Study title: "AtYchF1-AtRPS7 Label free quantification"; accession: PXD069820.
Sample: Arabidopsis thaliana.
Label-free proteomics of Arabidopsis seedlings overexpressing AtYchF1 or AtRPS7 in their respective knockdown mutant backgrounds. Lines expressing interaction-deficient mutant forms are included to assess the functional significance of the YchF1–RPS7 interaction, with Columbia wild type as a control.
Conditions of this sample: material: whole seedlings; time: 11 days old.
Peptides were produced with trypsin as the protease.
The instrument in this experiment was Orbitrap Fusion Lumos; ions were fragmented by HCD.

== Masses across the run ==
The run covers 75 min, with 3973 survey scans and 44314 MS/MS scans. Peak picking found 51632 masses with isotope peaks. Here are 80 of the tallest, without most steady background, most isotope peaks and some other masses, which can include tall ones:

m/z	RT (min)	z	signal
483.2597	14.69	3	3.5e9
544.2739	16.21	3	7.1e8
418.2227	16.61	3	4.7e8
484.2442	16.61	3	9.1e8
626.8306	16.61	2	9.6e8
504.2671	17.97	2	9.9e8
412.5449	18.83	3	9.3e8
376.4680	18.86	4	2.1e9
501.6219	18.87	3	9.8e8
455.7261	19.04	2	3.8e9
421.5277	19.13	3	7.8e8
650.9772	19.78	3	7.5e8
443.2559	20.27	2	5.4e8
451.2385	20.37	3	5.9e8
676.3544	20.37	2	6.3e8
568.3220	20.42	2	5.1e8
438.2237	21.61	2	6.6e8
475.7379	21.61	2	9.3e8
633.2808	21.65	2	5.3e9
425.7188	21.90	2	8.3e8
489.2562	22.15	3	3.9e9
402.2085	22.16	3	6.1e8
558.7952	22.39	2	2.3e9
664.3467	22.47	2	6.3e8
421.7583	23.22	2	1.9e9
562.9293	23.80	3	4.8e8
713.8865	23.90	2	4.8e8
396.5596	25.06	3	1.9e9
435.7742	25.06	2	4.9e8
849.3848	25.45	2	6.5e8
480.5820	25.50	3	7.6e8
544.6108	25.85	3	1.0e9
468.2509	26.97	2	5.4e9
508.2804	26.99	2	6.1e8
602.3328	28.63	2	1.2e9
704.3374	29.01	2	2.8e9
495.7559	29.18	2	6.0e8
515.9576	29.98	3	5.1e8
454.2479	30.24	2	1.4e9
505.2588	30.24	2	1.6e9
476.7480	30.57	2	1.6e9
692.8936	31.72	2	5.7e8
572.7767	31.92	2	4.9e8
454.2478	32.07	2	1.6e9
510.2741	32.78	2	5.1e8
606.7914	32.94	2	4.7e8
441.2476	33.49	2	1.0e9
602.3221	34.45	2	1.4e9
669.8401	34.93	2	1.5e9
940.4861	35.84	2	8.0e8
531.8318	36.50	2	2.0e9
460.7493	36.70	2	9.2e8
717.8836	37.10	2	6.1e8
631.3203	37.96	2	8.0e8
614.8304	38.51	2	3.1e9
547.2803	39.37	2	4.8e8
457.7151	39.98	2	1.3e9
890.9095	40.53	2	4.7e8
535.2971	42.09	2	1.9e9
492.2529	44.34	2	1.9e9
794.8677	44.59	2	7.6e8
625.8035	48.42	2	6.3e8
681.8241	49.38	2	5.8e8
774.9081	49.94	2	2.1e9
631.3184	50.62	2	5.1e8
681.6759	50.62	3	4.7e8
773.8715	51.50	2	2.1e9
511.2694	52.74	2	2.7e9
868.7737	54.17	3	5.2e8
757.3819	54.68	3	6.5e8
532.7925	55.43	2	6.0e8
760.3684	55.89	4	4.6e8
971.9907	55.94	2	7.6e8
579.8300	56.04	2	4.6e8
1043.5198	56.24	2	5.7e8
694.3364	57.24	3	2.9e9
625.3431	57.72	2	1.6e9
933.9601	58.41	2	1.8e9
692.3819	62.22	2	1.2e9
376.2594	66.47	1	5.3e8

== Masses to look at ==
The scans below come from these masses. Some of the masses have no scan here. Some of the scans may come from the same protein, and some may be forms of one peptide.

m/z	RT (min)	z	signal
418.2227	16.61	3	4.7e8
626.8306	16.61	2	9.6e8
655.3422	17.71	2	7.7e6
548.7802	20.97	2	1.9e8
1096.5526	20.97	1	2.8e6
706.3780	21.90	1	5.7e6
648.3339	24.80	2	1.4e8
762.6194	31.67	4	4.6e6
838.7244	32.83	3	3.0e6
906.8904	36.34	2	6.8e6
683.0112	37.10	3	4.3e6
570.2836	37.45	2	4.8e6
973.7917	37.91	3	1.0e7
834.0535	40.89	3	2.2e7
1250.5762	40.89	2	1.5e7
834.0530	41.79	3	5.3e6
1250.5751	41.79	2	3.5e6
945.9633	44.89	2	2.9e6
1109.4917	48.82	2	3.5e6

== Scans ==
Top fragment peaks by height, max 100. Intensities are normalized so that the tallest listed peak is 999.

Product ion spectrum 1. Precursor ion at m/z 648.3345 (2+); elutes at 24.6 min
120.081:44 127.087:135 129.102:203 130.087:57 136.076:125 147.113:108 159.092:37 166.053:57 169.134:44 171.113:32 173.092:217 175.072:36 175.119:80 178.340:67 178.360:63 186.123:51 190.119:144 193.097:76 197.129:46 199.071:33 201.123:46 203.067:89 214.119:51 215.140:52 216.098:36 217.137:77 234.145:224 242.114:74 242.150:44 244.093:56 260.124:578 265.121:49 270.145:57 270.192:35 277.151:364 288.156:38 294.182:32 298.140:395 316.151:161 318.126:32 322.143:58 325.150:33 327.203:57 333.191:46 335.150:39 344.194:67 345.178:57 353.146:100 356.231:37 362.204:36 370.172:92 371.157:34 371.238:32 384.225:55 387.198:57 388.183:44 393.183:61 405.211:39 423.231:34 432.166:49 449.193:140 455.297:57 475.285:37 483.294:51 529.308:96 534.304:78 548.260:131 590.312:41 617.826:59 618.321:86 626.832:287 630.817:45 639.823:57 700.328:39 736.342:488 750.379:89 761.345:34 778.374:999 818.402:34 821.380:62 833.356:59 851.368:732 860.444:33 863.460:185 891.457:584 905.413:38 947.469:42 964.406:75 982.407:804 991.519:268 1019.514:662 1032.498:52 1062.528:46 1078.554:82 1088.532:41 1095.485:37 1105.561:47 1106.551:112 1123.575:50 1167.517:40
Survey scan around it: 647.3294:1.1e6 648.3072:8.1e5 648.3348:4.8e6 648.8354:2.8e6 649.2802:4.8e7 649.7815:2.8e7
Ion assignments: none
Ranking: unassigned

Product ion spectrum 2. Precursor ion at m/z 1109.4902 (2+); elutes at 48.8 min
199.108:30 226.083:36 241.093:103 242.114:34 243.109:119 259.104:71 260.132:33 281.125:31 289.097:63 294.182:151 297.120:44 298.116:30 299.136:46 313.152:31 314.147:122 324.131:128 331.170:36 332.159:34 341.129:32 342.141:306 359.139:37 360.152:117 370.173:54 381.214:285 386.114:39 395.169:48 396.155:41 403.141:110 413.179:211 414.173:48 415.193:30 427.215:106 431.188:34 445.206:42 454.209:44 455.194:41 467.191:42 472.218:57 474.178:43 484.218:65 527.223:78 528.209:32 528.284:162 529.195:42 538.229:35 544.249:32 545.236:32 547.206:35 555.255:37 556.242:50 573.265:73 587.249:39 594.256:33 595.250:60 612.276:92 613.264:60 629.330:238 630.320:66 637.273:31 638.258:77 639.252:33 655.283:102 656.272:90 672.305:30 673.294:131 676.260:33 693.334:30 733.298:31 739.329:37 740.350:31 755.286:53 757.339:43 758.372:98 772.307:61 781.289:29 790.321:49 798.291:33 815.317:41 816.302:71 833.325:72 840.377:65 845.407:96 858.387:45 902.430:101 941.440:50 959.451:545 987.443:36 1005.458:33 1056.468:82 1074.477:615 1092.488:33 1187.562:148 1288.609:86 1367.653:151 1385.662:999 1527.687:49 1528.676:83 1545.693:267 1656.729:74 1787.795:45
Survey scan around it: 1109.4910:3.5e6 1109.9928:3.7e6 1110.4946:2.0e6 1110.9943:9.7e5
Ion assignments:
- 294.182: y2 +FK
- 381.214: y3 +S
- 528.284: y4 +F
- 629.330: y5 +T
- 758.372: y6 +E
- 845.407: y7 +S
- 902.430: y8 +G
- 959.451: y9 +G
- 1074.477: y10 +D
- 1187.562: y11 +I
- 1288.609: y12 +T
- 1385.662: y13 +P
- 693.334: y13++
- 1545.693: y14 +C(cam)
- 1787.795: y16 +NQ
- 259.104: b3 +(carb)-GTG
- 360.152: b4 +T
- 431.188: b5 +A
- 545.236: b6 +N
- 673.294: b7 +Q
- 833.325: b8 +C(cam)
- 941.440: y9-H2O
- 1056.468: y10-H2O
- 1367.653: y13-H2O
- 1527.687: y14-H2O
- 1528.676: y14-NH3
- 1656.729: y15-NH3
- 241.093: b3-H2O
- 342.141: b4-H2O
- 413.179: b5-H2O
- 527.223: b6-H2O
- 528.209: b6-NH3
- 655.283: b7-H2O
- 815.317: b8-H2O
- 816.302: b8-NH3
- 332.159: a4
- 199.108: internal-PT
- 243.109: internal-NQ
- 289.097: internal-QC(cam)
- 314.147: internal-ANQ
- 341.129: internal-C(cam)PT-H2O
- 359.139: internal-C(cam)PT
- 403.141: internal-NQC(cam)
- 415.193: internal-TANQ
- 474.178: internal-ANQC(cam)
Ranking: {"(carb)-GTGTANQC(cam)PTIDGGSETFSFK": "more likely than not"}
Protein: Oxygen-evolving enhancer protein 1-1, chloroplastic (PSBO1, P23321) (or a close relative), if the peptide is right

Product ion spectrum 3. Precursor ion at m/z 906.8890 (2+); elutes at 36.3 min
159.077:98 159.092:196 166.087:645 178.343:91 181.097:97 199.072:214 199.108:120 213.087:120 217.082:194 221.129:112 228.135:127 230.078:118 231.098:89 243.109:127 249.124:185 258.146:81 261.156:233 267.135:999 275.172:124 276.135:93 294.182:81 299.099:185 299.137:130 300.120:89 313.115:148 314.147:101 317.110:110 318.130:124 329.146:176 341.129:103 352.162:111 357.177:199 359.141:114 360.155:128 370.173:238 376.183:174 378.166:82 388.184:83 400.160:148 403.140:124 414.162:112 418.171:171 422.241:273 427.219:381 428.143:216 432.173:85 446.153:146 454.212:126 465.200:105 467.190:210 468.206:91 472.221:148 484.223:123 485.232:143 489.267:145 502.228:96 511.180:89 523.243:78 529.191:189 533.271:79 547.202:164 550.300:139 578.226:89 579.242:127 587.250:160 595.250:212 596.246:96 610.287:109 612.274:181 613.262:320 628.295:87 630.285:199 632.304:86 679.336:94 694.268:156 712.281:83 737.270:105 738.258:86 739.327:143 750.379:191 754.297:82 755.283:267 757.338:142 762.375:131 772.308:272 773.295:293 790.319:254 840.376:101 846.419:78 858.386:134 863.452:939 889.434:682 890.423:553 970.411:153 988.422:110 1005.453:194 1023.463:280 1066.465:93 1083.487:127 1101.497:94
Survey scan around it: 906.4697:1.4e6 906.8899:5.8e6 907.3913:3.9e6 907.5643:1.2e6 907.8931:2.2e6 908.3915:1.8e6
Ion assignments:
- 166.087: y1 +F
- 267.135: y2 +T
- 712.281: y7
- 1023.463: y10 +PTI
- 159.077: b2 +GT
- 388.184: b5 +GTA
- 502.228: b6 +N
- 630.285: b7 +Q
- 790.319: b8 +C(cam)
- 988.422: b10 +PT
- 1101.497: b11 +I
- 249.124: y2-H2O
- 378.166: y3-H2O
- 465.200: y4-H2O
- 579.242: y6-H2O
- 694.268: y7-H2O
- 1005.453: y10-H2O
- 299.137: b4-H2O
- 370.173: b5-H2O
- 612.274: b7-H2O
- 613.262: b7-NH3
- 772.308: b8-H2O
- 773.295: b8-NH3
- 970.411: b10-H2O
- 1083.487: b11-H2O
- 230.078: internal-DGG
- 300.120: internal-SET-H2O
- 314.147: internal-ANQ
- 317.110: internal-DGGS
- 318.130: internal-SET
- 341.129: internal-C(cam)PT-H2O
- 359.141: internal-C(cam)PT
- 403.140: internal-NQC(cam)
- 427.219: internal-PTID
- 472.221: internal-C(cam)PTI
Ranking: {"GTGTANQC(cam)PTIDGGSETF": "almost certain"}
Protein: Oxygen-evolving enhancer protein 1-1, chloroplastic (PSBO1, P23321) (or a close relative)

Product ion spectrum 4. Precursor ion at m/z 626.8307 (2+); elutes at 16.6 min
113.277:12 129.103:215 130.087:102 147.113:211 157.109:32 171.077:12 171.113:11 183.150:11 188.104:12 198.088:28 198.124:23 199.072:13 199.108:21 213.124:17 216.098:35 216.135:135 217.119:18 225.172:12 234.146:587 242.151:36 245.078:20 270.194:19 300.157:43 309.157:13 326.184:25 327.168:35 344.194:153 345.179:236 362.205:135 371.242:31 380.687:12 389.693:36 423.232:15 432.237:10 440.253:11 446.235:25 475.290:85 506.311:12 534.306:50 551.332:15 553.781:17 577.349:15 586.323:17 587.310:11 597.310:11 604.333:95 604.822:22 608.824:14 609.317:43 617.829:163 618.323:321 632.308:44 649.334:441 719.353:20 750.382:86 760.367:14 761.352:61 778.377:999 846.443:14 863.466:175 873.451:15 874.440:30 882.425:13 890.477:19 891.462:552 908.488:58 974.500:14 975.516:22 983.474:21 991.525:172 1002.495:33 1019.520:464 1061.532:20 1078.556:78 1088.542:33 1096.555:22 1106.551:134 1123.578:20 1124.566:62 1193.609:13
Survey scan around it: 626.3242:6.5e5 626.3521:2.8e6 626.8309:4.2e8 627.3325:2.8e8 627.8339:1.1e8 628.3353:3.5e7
Ion assignments:
- 147.113: y1 +K
- 234.146: y2 +S
- 362.205: y3 +Q
- 475.290: y4 +I
- 604.333: y5 +E
- 882.425: y7 +YD
- 983.474: y8 +T
- 1096.555: y9 +L
- 270.194: b2 +RL
- 371.242: b3 +T
- 534.306: b4 +Y
- 649.334: b5 +D
- 778.377: b6 +E
- 389.693: b6++
- 891.462: b7 +I
- 446.235: b7++
- 1019.520: b8 +Q
- 1106.551: b9 +S
- 553.781: b9++
- 129.103: y1-H2O
- 130.087: y1-NH3
- 216.135: y2-H2O
- 217.119: y2-NH3
- 344.194: y3-H2O
- 345.179: y3-NH3
- 586.323: y5-H2O
- 587.310: y5-NH3
- 1078.556: y9-H2O
- 632.308: b5-NH3
- 760.367: b6-H2O
- 761.352: b6-NH3
- 380.687: b6-H2O++
- 873.451: b7-H2O
- 874.440: b7-NH3
- 1002.495: b8-NH3
- 1088.542: b9-H2O
- 506.311: a4
- 750.382: a6
- 863.466: a7
- 991.525: a8
- 617.829: parent-H2O++
- 618.323: parent-NH3++
- 188.104: internal-QS-CO
- 198.088: internal-QS-H2O
- 216.098: internal-QS
- 242.151: internal-IQ
- 245.078: internal-DE
Ranking: {"RLTYDEIQSK": "almost certain"}
Protein: Oxygen-evolving enhancer protein 1-1, chloroplastic (PSBO1, P23321) (or a close relative)

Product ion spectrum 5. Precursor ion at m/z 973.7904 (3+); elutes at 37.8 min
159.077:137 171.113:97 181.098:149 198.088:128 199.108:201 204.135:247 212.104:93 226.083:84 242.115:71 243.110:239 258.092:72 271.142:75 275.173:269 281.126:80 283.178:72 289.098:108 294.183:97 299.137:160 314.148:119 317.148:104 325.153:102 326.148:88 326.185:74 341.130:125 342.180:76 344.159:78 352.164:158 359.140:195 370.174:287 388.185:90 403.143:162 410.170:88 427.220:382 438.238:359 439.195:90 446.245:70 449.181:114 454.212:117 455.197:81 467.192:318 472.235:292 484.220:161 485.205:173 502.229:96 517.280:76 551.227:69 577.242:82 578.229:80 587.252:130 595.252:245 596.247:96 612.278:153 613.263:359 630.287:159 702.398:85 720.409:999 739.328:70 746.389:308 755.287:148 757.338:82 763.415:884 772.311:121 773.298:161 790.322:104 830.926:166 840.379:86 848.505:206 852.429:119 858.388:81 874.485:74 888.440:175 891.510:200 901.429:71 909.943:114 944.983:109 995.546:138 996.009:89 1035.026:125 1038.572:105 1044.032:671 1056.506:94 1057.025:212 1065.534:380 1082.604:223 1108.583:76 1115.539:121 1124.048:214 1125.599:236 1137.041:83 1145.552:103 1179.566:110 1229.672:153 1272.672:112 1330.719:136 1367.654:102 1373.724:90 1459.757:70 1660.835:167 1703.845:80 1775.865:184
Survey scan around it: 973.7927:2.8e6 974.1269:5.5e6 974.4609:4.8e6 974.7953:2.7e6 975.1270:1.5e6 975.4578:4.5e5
Ion assignments: none
Ranking: unassigned

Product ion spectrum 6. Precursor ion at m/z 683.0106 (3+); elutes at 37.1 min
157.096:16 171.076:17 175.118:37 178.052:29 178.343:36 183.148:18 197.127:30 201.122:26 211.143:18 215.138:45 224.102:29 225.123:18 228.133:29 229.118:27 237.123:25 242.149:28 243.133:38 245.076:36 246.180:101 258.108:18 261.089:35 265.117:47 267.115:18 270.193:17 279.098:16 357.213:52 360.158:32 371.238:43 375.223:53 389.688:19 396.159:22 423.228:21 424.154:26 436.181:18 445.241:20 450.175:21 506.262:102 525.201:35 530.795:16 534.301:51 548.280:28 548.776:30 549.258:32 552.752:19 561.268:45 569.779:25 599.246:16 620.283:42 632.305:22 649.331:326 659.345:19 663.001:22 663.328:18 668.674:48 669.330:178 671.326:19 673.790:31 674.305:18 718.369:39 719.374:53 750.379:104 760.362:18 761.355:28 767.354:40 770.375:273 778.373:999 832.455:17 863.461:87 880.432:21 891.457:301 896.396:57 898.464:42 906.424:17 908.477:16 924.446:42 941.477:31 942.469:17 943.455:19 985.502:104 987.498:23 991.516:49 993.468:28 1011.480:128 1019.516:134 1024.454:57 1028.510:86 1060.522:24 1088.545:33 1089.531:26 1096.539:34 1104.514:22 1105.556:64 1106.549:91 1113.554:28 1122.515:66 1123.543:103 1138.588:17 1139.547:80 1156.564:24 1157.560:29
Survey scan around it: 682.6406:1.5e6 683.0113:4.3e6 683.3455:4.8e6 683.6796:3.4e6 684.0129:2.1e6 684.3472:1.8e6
Relative to scan 4, this peptide measures about 794.36 Da heavier. The peaks in common include that scan's b3, b4, b5, b6, b6++, b7, b8 and b9. Moved by the same mass: scan 4's y1 to 941.477 (y7 here), y2 to 1028.510 (y8 here), y3 to 1156.564 (y9 here).
Ion assignments:
- 246.180: y2 +VK
- 375.223: y3 +E
- 506.262: y4 +M
- 669.330: y5 +Y
- 770.375: y6 +T
- 941.477: y7 +K(carb)
- 1028.510: y8 +S
- 1156.564: y9 +Q
- 270.193: b2 +RL
- 371.238: b3 +T
- 534.301: b4 +Y
- 649.331: b5 +D
- 778.373: b6 +E
- 389.688: b6++
- 891.457: b7 +I
- 1019.516: b8 +Q
- 1106.549: b9 +S
- 357.213: y3-H2O
- 924.446: y7-NH3
- 1011.480: y8-NH3
- 1139.547: y9-NH3
- 569.779: y9-H2O++
- 632.305: b5-NH3
- 760.362: b6-H2O
- 761.355: b6-NH3
- 1088.545: b9-H2O
- 1089.531: b9-NH3
- 750.379: a6
- 863.461: a7
- 991.516: a8
- 197.127: internal-LT-H2O
- 201.122: internal-EV-CO
- 215.138: internal-LT
- 225.123: internal-EI-H2O
- 229.118: internal-EV
- 237.123: internal-TY-CO
- 242.149: internal-IQ
- 243.133: internal-EI
- 245.076: internal-DE
- 261.089: internal-ME
- 265.117: internal-TY
- 279.098: internal-YD
- 360.158: internal-MEV
- 396.159: internal-TYM
- 424.154: internal-YME
- 525.201: internal-TYME
- 1157.560: y9 M+1
Ranking: {"RLTYDEIQSK(carb)TYMEVK": "highly likely"}
Protein: Oxygen-evolving enhancer protein 1-1, chloroplastic (PSBO1, P23321) (or a close relative)

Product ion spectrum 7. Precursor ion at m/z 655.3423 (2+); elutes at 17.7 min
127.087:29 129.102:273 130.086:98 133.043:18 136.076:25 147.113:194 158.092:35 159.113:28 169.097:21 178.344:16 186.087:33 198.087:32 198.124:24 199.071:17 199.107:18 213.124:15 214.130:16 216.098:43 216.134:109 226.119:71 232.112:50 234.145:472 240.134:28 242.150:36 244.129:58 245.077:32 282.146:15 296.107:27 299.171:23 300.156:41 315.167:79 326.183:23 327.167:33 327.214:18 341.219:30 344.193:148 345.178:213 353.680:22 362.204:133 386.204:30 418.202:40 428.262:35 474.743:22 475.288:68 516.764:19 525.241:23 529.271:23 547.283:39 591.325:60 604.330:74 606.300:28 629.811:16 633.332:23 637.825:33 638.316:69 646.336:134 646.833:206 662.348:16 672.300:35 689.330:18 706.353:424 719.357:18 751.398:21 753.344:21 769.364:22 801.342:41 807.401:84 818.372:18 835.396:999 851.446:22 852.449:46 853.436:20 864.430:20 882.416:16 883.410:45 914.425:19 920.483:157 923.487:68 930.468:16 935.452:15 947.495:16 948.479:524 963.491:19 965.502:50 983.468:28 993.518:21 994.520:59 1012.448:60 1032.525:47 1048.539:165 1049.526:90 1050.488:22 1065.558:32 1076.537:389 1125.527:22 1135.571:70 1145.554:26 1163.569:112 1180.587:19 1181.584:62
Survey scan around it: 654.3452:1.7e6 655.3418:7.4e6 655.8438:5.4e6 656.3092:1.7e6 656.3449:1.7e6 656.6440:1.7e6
Relative to scan 4, the neutral mass is about 57.02 Da heavier. Recurring here: that scan's y1, y2, y3, y4, y5, y7 and y8. Shifted by that mass: scan 4's b2 to 327.214, b3 to 428.262, b4 to 591.325, b5 to 706.353, b6 to 835.396.
Ion assignments:
- 147.113: y1 +K
- 234.145: y2 +S
- 362.204: y3 +Q
- 475.288: y4 +I
- 604.330: y5 +E
- 719.357: y6 +D
- 882.416: y7 +Y
- 983.468: y8 +T
- 214.130: b1 +(cam)-R
- 327.214: b2 +L
- 428.262: b3 +T
- 591.325: b4 +Y
- 706.353: b5 +D
- 353.680: b5++
- 835.396: b6 +E
- 418.202: b6++
- 948.479: b7 +I
- 474.743: b7++
- 1076.537: b8 +Q
- 1163.569: b9 +S
- 129.102: y1-H2O
- 130.086: y1-NH3
- 216.134: y2-H2O
- 344.193: y3-H2O
- 345.178: y3-NH3
- 689.330: b5-NH3
- 818.372: b6-NH3
- 930.468: b7-H2O
- 1145.554: b9-H2O
- 807.401: a6
- 920.483: a7
- 1048.539: a8
- 1135.571: a9
- 646.336: parent-H2O++
- 646.833: parent-NH3++
- 198.087: internal-QS-H2O
- 216.098: internal-QS
- 242.150: internal-IQ
- 245.077: internal-DE
- 136.076: imm(Y)
Ranking: {"(cam)-RLTYDEIQSK": "more likely than not"}
Protein: Oxygen-evolving enhancer protein 1-1, chloroplastic (PSBO1, P23321) (or a close relative), if the peptide is right

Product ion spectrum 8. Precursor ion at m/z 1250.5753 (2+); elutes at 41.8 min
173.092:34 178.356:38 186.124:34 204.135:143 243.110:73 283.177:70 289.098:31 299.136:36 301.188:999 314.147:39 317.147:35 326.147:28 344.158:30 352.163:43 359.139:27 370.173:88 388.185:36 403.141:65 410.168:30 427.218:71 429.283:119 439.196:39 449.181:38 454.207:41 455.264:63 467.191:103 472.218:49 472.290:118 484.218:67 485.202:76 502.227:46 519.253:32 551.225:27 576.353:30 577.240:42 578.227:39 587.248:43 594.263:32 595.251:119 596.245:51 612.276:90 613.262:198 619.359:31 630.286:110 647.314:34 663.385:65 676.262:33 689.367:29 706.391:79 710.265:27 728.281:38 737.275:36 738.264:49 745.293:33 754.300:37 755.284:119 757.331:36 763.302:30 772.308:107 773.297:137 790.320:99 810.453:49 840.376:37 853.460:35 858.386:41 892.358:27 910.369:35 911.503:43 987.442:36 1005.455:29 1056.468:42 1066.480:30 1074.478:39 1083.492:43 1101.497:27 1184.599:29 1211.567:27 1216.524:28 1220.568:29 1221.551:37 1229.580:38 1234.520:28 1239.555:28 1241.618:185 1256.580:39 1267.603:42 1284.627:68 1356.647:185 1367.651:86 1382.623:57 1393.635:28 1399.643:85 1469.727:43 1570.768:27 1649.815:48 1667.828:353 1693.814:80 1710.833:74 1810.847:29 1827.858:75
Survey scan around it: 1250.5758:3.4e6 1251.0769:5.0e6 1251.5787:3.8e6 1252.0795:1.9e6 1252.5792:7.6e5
Ion assignments: none
Ranking: unassigned

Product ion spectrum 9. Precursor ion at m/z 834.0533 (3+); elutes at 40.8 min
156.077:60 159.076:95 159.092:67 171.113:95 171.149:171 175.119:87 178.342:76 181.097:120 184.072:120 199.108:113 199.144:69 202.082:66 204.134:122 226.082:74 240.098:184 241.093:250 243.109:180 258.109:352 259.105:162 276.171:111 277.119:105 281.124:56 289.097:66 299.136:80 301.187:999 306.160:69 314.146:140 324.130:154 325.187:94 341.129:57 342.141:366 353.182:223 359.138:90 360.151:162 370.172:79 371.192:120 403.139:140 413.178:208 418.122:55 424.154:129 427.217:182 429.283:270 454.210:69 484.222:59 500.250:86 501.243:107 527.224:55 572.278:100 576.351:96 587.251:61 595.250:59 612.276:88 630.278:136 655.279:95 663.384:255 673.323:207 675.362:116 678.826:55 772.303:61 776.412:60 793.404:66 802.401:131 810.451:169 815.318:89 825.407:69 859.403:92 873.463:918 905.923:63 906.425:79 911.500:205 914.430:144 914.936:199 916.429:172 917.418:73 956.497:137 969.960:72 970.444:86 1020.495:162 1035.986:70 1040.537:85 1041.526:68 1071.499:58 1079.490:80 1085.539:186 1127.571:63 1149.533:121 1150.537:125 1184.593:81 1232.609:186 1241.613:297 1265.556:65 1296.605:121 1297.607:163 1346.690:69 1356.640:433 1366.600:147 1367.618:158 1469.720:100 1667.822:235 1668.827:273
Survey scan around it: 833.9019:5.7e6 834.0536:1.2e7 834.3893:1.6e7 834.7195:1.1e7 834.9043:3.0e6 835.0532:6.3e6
Ion assignments:
- 204.134: y2 +GK
- 301.187: y3 +P
- 429.283: y4 +K
- 576.351: y5 +F
- 663.384: y6 +S
- 810.451: y7 +F
- 911.500: y8 +T
- 1040.537: y9 +E
- 1127.571: y10 +S
- 1184.593: y11 +G
- 1241.613: y12 +G
- 1356.640: y13 +D
- 678.826: y13++
- 1469.720: y14 +I
- 1667.822: y16 +PT
- 914.430: y17++ +C(cam)
- 202.082: b2 +(carb)-GT
- 259.105: b3 +G
- 360.151: b4 +T
- 825.407: y16-H2O++
- 905.923: y17-NH3++
- 184.072: b2-H2O
- 241.093: b3-H2O
- 342.141: b4-H2O
- 413.178: b5-H2O
- 527.224: b6-H2O
- 655.279: b7-H2O
- 815.318: b8-H2O
- 314.146: internal-ANQ
- 341.129: internal-C(cam)PT-H2O
- 359.138: internal-C(cam)PT
- 403.139: internal-NQC(cam)
- 427.217: internal-PTID
- 906.425: y17-NH3++ M+1
- 914.936: y17++ M+1
- 1668.827: y16 M+1
Ranking: {"(carb)-GTGTANQC(cam)PTIDGGSETFSFKPGK": "highly likely"}
Protein: Oxygen-evolving enhancer protein 1-1, chloroplastic (PSBO1, P23321)

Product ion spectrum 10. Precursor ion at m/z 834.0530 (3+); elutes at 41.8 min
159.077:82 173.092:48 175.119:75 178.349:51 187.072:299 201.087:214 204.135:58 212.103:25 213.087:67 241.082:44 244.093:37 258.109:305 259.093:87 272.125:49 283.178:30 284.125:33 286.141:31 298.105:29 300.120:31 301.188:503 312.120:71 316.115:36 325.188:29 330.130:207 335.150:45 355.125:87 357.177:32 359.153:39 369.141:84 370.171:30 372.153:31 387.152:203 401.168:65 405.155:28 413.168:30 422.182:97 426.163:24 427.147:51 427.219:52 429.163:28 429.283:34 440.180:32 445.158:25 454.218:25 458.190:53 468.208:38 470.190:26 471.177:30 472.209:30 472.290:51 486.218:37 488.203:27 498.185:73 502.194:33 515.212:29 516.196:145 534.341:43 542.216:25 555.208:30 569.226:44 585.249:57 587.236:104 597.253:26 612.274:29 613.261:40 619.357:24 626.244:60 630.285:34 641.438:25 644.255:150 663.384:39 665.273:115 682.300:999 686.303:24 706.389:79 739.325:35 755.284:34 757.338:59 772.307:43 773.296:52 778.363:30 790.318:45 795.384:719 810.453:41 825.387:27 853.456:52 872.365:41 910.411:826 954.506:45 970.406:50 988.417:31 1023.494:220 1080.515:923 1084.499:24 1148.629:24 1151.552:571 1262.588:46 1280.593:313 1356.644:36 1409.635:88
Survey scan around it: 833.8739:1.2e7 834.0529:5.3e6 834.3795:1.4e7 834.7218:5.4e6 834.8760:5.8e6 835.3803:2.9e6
Ion assignments:
- 204.135: y2 +GK
- 301.188: y3 +P
- 472.290: y4 +K(carb)
- 619.357: y5 +F
- 706.389: y6 +S
- 853.456: y7 +F
- 954.506: y8 +T
- 159.077: b2 +GT
- 630.285: b7
- 790.318: b8 +C(cam)
- 988.417: b10 +PT
- 283.178: y3-H2O
- 370.171: b5-H2O
- 612.274: b7-H2O
- 613.261: b7-NH3
- 772.307: b8-H2O
- 773.296: b8-NH3
- 970.406: b10-H2O
Ranking: {"GTGTANQC(cam)PTIDGGSETFSFK(carb)PGK": "about even"}
Protein: Oxygen-evolving enhancer protein 1-1, chloroplastic (PSBO1, P23321), if the peptide is right

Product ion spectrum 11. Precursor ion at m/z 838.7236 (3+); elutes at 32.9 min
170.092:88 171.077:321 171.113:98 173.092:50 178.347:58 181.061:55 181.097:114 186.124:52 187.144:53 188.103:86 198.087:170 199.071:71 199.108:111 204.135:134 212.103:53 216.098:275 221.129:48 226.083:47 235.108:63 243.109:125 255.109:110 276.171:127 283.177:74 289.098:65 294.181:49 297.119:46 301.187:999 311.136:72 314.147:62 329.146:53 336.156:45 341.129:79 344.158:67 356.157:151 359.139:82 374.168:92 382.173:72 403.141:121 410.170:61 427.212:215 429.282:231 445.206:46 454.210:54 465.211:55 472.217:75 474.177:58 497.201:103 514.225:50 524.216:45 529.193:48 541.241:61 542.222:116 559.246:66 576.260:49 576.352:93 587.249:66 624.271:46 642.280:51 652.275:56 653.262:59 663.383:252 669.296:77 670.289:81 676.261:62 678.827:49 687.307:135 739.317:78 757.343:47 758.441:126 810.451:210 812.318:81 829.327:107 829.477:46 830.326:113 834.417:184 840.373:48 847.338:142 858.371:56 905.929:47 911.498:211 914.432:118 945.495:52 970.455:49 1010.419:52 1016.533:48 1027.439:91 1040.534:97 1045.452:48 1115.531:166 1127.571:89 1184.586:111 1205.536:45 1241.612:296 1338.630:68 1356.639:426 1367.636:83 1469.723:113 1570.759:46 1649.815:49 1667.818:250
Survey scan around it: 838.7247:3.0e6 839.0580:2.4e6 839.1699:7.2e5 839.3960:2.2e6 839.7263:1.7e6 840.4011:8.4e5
Against scan 9, the neutral mass is about 14.01 Da heavier. Recurring here: that scan's y10, y11, y12, y13, y13++, y14, y16 and y17++. Moved by the same mass: that scan's b2 to 216.098, b4 to 374.168.
Ion assignments:
- 204.135: y2 +GK
- 301.187: y3 +P
- 429.282: y4 +K
- 576.352: y5 +F
- 663.383: y6 +S
- 810.451: y7 +F
- 911.498: y8 +T
- 1040.534: y9 +E
- 1127.571: y10 +S
- 1184.586: y11 +G
- 1241.612: y12 +G
- 1356.639: y13 +D
- 678.827: y13++
- 1469.723: y14 +I
- 1570.759: y15 +T
- 1667.818: y16 +P
- 834.417: y16++
- 914.432: y17++ +C(cam)
- 216.098: b2 +(cam)-GT
- 374.168: b4 +GT
- 445.206: b5 +A
- 559.246: b6 +N
- 687.307: b7 +Q
- 847.338: b8 +C(cam)
- 1045.452: b10 +PT
- 186.124: y2-H2O
- 283.177: y3-H2O
- 1338.630: y13-H2O
- 1649.815: y16-H2O
- 905.929: y17-NH3++
- 198.087: b2-H2O
- 255.109: b3-H2O
- 356.157: b4-H2O
- 541.241: b6-H2O
- 542.222: b6-NH3
- 669.296: b7-H2O
- 670.289: b7-NH3
- 829.327: b8-H2O
- 1027.439: b10-H2O
- 188.103: a2
- 171.113: internal-PT-CO
- 173.092: internal-TA
- 181.097: internal-PT-H2O
- 199.108: internal-PT
- 235.108: internal-FS
- 243.109: internal-NQ
- 276.171: internal-FK
- 289.098: internal-QC(cam)
- 314.147: internal-ANQ
- 336.156: internal-TFS
- 341.129: internal-C(cam)PT-H2O
- 344.158: internal-GTAN
- 359.139: internal-C(cam)PT
- 382.173: internal-FSF
- 403.141: internal-NQC(cam)
- 474.177: internal-ANQC(cam)
- 830.326: b8-H2O M+1
Ranking: {"(cam)-GTGTANQC(cam)PTIDGGSETFSFKPGK": "more likely than not"}
Protein: Oxygen-evolving enhancer protein 1-1, chloroplastic (PSBO1, P23321), if the peptide is right

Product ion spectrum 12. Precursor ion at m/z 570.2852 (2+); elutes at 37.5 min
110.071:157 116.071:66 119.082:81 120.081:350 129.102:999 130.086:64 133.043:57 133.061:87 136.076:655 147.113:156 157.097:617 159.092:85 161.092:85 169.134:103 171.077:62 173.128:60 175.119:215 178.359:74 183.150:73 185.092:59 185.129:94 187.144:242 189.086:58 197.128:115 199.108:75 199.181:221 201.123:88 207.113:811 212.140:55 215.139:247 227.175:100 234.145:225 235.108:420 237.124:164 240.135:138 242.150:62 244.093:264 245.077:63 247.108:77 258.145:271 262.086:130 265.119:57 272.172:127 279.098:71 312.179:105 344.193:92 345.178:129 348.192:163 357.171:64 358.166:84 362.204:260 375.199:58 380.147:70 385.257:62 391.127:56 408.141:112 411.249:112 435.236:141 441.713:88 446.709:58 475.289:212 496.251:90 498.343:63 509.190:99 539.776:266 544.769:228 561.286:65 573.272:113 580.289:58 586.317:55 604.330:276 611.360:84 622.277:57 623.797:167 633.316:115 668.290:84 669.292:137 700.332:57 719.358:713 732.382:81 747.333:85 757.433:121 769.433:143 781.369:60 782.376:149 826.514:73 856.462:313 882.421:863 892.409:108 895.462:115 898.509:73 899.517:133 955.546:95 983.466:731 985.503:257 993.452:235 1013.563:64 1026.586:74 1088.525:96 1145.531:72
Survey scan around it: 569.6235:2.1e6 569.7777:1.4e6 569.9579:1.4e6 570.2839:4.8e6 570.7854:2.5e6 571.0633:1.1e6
Against scan 4, the neutral mass is about 113.09 Da lighter. The peaks in common include that scan's y1, y2, y3, y4, y5, y7 and y8. Moved by the same mass: that scan's b2 to 157.097 (b1 here), b3 to 258.145 (b2 here), b9 to 993.452 (b8 here).
Ion assignments:
- 147.113: y1 +K
- 234.145: y2 +S
- 362.204: y3 +Q
- 475.289: y4 +I
- 604.330: y5 +E
- 719.358: y6 +D
- 882.421: y7 +Y
- 441.713: y7++
- 983.466: y8 +T
- 157.097: b1 +(carb)-L
- 258.145: b2 +T
- 993.452: b8
- 130.086: y1-NH3
- 344.193: y3-H2O
- 345.178: y3-NH3
- 586.317: y5-H2O
- 240.135: b2-H2O
- 129.102: a1
- 237.124: internal-TY-CO
- 242.150: internal-IQ
- 245.077: internal-DE
- 247.108: internal-TY-H2O
- 265.119: internal-TY
- 279.098: internal-YD
- 380.147: internal-TYD
- 408.141: internal-YDE
- 509.190: internal-TYDE
- 136.076: imm(Y)
Ranking: {"(carb)-LTYDEIQSK": "highly likely"}
Protein: Oxygen-evolving enhancer protein 1-1, chloroplastic (PSBO1, P23321) (or a close relative)

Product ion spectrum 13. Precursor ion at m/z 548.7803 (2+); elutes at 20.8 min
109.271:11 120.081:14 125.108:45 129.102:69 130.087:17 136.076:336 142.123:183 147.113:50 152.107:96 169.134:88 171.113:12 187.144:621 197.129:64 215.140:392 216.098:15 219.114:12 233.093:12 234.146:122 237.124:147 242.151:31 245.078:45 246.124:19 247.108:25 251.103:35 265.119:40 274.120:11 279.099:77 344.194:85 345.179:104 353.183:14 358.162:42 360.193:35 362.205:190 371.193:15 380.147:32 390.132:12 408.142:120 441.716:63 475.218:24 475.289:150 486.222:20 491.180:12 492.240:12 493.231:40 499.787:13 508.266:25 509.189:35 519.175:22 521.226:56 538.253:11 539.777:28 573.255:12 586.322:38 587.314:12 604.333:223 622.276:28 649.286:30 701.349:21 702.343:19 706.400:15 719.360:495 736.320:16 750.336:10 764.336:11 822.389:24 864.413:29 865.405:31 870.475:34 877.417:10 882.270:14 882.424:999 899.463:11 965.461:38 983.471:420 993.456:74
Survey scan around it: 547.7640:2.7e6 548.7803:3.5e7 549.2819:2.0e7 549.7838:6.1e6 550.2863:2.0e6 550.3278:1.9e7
Compared with scan 12, this peptide measures about 43.01 Da lighter. Recurring here: that scan's y2, y3, y4, y5, y6, y7, y7++ and y8. Moved by the same mass: scan 12's b2 to 215.140.
Ion assignments:
- 147.113: y1 +K
- 234.146: y2 +S
- 362.205: y3 +Q
- 475.289: y4 +I
- 604.333: y5 +E
- 719.360: y6 +D
- 882.424: y7 +Y
- 441.716: y7++
- 983.471: y8 +T
- 492.240: y8++
- 215.140: b2 +LT
- 493.231: b4 +YD
- 622.276: b5 +E
- 129.102: y1-H2O
- 130.087: y1-NH3
- 344.194: y3-H2O
- 345.179: y3-NH3
- 586.322: y5-H2O
- 701.349: y6-H2O
- 864.413: y7-H2O
- 865.405: y7-NH3
- 965.461: y8-H2O
- 197.129: b2-H2O
- 360.193: b3-H2O
- 475.218: b4-H2O
- 187.144: a2
- 539.777: parent-H2O++
- 216.098: internal-QS
- 237.124: internal-TY-CO
- 242.151: internal-IQ
- 245.078: internal-DE
- 247.108: internal-TY-H2O
- 251.103: internal-YD-CO
- 265.119: internal-TY
- 279.099: internal-YD
- 353.183: internal-EIQ-H2O
- 358.162: internal-DEI
- 371.193: internal-EIQ
- 380.147: internal-TYD
- 390.132: internal-YDE-H2O
- 408.142: internal-YDE
- 486.222: internal-DEIQ
- 509.189: internal-TYDE
- 521.226: internal-YDEI
- 136.076: imm(Y)
Ranking: {"LTYDEIQSK": "almost certain"}
Protein: Oxygen-evolving enhancer protein 1-1, chloroplastic (PSBO1, P23321) (or a close relative)

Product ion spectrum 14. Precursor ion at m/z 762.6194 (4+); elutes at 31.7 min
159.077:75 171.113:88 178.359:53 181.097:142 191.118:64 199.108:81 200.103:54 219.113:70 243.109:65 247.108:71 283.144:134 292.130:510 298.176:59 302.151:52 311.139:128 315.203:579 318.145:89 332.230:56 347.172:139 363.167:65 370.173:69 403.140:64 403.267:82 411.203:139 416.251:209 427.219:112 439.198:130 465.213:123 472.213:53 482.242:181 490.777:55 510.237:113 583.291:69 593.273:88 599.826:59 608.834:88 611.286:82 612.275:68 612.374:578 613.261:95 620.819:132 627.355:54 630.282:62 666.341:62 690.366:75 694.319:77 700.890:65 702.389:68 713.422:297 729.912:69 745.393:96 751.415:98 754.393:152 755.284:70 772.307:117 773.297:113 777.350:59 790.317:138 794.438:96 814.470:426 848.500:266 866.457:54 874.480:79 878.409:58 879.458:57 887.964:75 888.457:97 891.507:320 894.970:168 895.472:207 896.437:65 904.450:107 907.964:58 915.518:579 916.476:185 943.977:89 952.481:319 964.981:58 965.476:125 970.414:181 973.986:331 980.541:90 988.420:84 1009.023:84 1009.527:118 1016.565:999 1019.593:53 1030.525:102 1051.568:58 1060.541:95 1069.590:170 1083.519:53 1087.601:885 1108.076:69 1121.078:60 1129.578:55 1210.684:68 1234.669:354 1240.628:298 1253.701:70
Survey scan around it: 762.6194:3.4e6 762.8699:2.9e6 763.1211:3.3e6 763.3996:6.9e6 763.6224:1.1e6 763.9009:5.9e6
Against scan 3, the neutral mass is about 1234.69 Da heavier. Recurring here: scan 3's b2, b7, b8 and b10.
Ion assignments:
- 332.230: y3 +GKK
- 403.267: y4 +A
- 891.507: y8
- 1019.593: y9 +K
- 1253.701: y11 +SF
- 627.355: y11++
- 700.890: y12++ +F
- 751.415: y13++ +T
- 887.964: y16++ +GSE
- 916.476: y17++ +G
- 973.986: y18++ +D
- 1030.525: y19++ +I
- 1129.578: y21++ +PT
- 159.077: b2 +GT
- 630.282: b7
- 790.317: b8 +C(cam)
- 988.420: b10 +PT
- 315.203: y3-NH3
- 874.480: y8-NH3
- 907.964: y17-NH3++
- 964.981: y18-H2O++
- 965.476: y18-NH3++
- 370.173: b5-H2O
- 612.275: b7-H2O
- 613.261: b7-NH3
- 772.307: b8-H2O
- 773.297: b8-NH3
- 970.414: b10-H2O
- 292.130: internal-YAG
- 403.140: internal-NQC(cam)
- 427.219: internal-PTID
Ranking: {"GTGTANQC(cam)PTIDGGSETFSFKPGK(carb)YAGKK": "more likely than not", "GTGTANQC(cam)PTIDGGSETFSFK(carb)PGKYAGKK": "less likely"}
Protein: Oxygen-evolving enhancer protein 1-1, chloroplastic (PSBO1, P23321)

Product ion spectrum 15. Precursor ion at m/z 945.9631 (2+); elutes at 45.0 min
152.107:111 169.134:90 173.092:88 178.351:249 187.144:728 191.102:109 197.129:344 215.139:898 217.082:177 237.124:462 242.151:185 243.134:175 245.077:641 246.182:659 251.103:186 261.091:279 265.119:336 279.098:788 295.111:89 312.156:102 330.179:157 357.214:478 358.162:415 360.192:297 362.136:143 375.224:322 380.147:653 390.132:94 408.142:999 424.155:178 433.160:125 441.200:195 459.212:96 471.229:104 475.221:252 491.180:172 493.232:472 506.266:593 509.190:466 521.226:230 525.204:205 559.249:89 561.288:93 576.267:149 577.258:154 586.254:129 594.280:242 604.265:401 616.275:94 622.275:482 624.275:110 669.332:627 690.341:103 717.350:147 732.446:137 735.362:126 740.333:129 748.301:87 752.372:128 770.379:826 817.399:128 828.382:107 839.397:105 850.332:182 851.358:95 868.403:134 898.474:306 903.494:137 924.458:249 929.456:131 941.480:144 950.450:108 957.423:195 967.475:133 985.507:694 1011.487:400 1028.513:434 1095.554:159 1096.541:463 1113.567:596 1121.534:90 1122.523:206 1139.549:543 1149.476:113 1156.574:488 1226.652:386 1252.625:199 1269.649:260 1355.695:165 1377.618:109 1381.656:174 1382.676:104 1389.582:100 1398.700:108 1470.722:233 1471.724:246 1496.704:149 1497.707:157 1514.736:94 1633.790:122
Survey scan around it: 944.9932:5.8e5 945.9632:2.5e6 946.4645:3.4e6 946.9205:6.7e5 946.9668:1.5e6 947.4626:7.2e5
Compared with scan 6, this peptide measures about 156.10 Da lighter. Shared peaks include that scan's y2, y3, y4, y5, y6, y7, y8 and y9. Moved by the same mass: scan 6's b3 to 215.139 (b2 here), b5 to 493.232 (b4 here), b6 to 622.275 (b5 here), b7 to 735.362 (b6 here), b9 to 950.450 (b8 here).
Ion assignments:
- 246.182: y2 +VK
- 375.224: y3 +E
- 506.266: y4 +M
- 669.332: y5 +Y
- 770.379: y6 +T
- 941.480: y7 +K(carb)
- 1028.513: y8 +S
- 1156.574: y9 +Q
- 1269.649: y10 +I
- 1398.700: y11 +E
- 215.139: b2 +LT
- 493.232: b4 +YD
- 622.275: b5 +E
- 735.362: b6 +I
- 950.450: b8 +QS
- 357.214: y3-H2O
- 752.372: y6-H2O
- 924.458: y7-NH3
- 1011.487: y8-NH3
- 1139.549: y9-NH3
- 1252.625: y10-NH3
- 1496.704: y12-NH3
- 197.129: b2-H2O
- 360.192: b3-H2O
- 475.221: b4-H2O
- 604.265: b5-H2O
- 717.350: b6-H2O
- 187.144: a2
- 594.280: a5
- 217.082: internal-DE-CO
- 237.124: internal-TY-CO
- 242.151: internal-IQ
- 243.134: internal-EI
- 245.077: internal-DE
- 251.103: internal-YD-CO
- 261.091: internal-ME
- 265.119: internal-TY
- 279.098: internal-YD
- 295.111: internal-YM
- 358.162: internal-DEI
- 362.136: internal-TYD-H2O
- 380.147: internal-TYD
- 390.132: internal-YDE-H2O
- 408.142: internal-YDE
- 424.155: internal-YME
- 509.190: internal-TYDE
- 521.226: internal-YDEI
- 525.204: internal-TYME
- 1497.707: y12-NH3 M+1
Ranking: {"LTYDEIQSK(carb)TYMEVK": "highly likely"}
Protein: Oxygen-evolving enhancer protein 1-1, chloroplastic (PSBO1, P23321) (or a close relative)

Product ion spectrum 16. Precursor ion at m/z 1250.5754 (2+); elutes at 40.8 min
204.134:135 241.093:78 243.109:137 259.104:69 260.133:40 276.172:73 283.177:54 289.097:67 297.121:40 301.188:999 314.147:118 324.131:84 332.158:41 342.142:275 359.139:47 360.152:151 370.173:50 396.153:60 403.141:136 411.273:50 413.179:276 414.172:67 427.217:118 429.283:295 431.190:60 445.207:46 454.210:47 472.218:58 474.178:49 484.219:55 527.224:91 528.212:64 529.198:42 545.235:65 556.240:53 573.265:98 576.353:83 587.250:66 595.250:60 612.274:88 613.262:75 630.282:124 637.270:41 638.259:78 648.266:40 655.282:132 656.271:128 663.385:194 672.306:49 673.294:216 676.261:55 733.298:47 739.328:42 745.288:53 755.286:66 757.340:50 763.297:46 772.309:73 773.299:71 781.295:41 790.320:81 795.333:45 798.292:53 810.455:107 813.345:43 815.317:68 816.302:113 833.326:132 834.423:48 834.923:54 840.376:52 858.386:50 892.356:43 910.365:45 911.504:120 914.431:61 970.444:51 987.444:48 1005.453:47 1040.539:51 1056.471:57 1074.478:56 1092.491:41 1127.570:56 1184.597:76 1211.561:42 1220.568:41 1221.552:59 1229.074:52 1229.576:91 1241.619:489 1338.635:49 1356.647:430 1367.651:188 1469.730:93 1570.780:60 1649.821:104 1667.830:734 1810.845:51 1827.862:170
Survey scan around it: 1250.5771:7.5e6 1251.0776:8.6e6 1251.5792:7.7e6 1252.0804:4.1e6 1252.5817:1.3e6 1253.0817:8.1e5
The same neutral mass as scan 9, at another charge and at about the same time. Recurring here: scan 9's y9, y10, y11, y12, y13, y14, y16 and y17++.
Ion assignments:
- 204.134: y2 +GK
- 301.188: y3 +P
- 429.283: y4 +K
- 576.353: y5 +F
- 663.385: y6 +S
- 810.455: y7 +F
- 911.504: y8 +T
- 1040.539: y9 +E
- 1127.570: y10 +S
- 1184.597: y11 +G
- 1241.619: y12 +G
- 1356.647: y13 +D
- 1469.730: y14 +I
- 1570.780: y15 +T
- 1667.830: y16 +P
- 834.423: y16++
- 1827.862: y17 +C(cam)
- 914.431: y17++
- 259.104: b3 +(carb)-GTG
- 360.152: b4 +T
- 431.190: b5 +A
- 545.235: b6 +N
- 673.294: b7 +Q
- 833.326: b8 +C(cam)
- 283.177: y3-H2O
- 411.273: y4-H2O
- 1338.635: y13-H2O
- 1649.821: y16-H2O
- 1810.845: y17-NH3
- 241.093: b3-H2O
- 342.142: b4-H2O
- 413.179: b5-H2O
- 527.224: b6-H2O
- 528.212: b6-NH3
- 655.282: b7-H2O
- 656.271: b7-NH3
- 815.317: b8-H2O
- 816.302: b8-NH3
- 332.158: a4
- 243.109: internal-NQ
- 276.172: internal-FK
- 289.097: internal-QC(cam)
- 314.147: internal-ANQ
- 359.139: internal-C(cam)PT
- 403.141: internal-NQC(cam)
- 427.217: internal-PTID
- 474.178: internal-ANQC(cam)
- 834.923: y16++ M+1
Ranking: {"(carb)-GTGTANQC(cam)PTIDGGSETFSFKPGK": "more likely than not"}
Protein: Oxygen-evolving enhancer protein 1-1, chloroplastic (PSBO1, P23321), if the peptide is right

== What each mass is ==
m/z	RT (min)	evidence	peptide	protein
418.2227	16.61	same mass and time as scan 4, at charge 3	RLTYDEIQSK	PSBO1 (or a close relative)
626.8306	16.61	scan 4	RLTYDEIQSK	PSBO1 (or a close relative)
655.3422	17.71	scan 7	(cam)-RLTYDEIQSK (uncertain)	PSBO1 (or a close relative), if the peptide is right
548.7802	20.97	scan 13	LTYDEIQSK	PSBO1 (or a close relative)
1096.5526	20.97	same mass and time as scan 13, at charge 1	LTYDEIQSK	PSBO1 (or a close relative)
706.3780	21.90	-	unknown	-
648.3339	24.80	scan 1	unknown	-
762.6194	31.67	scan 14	GTGTANQC(cam)PTIDGGSETFSFKPGK(carb)YAGKK (site uncertain)	PSBO1
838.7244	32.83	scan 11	(cam)-GTGTANQC(cam)PTIDGGSETFSFKPGK (uncertain)	PSBO1, if the peptide is right
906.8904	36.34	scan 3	GTGTANQC(cam)PTIDGGSETF	PSBO1 (or a close relative)
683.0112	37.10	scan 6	RLTYDEIQSK(carb)TYMEVK	PSBO1 (or a close relative)
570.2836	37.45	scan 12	(carb)-LTYDEIQSK	PSBO1 (or a close relative)
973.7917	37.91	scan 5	unknown	-
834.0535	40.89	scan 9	(carb)-GTGTANQC(cam)PTIDGGSETFSFKPGK	PSBO1
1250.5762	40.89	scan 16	(carb)-GTGTANQC(cam)PTIDGGSETFSFKPGK (uncertain)	PSBO1, if the peptide is right
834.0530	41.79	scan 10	GTGTANQC(cam)PTIDGGSETFSFK(carb)PGK (only a guess)	PSBO1, if the peptide is right
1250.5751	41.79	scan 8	unknown	-
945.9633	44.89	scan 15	LTYDEIQSK(carb)TYMEVK	PSBO1 (or a close relative)
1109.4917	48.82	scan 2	(carb)-GTGTANQC(cam)PTIDGGSETFSFK (uncertain)	PSBO1 (or a close relative), if the peptide is right

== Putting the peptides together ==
- Scans 3, 4, 6, 9, 12, 13, 14 and 15: 7 peptides of Oxygen-evolving enhancer protein 1-1, chloroplastic (PSBO1, P23321). These scans cover residues 91-135 of its 332 residues. 5 of the peptides could also come from a close relative. Scans 2, 7, 10, 11 and 16 may belong here too.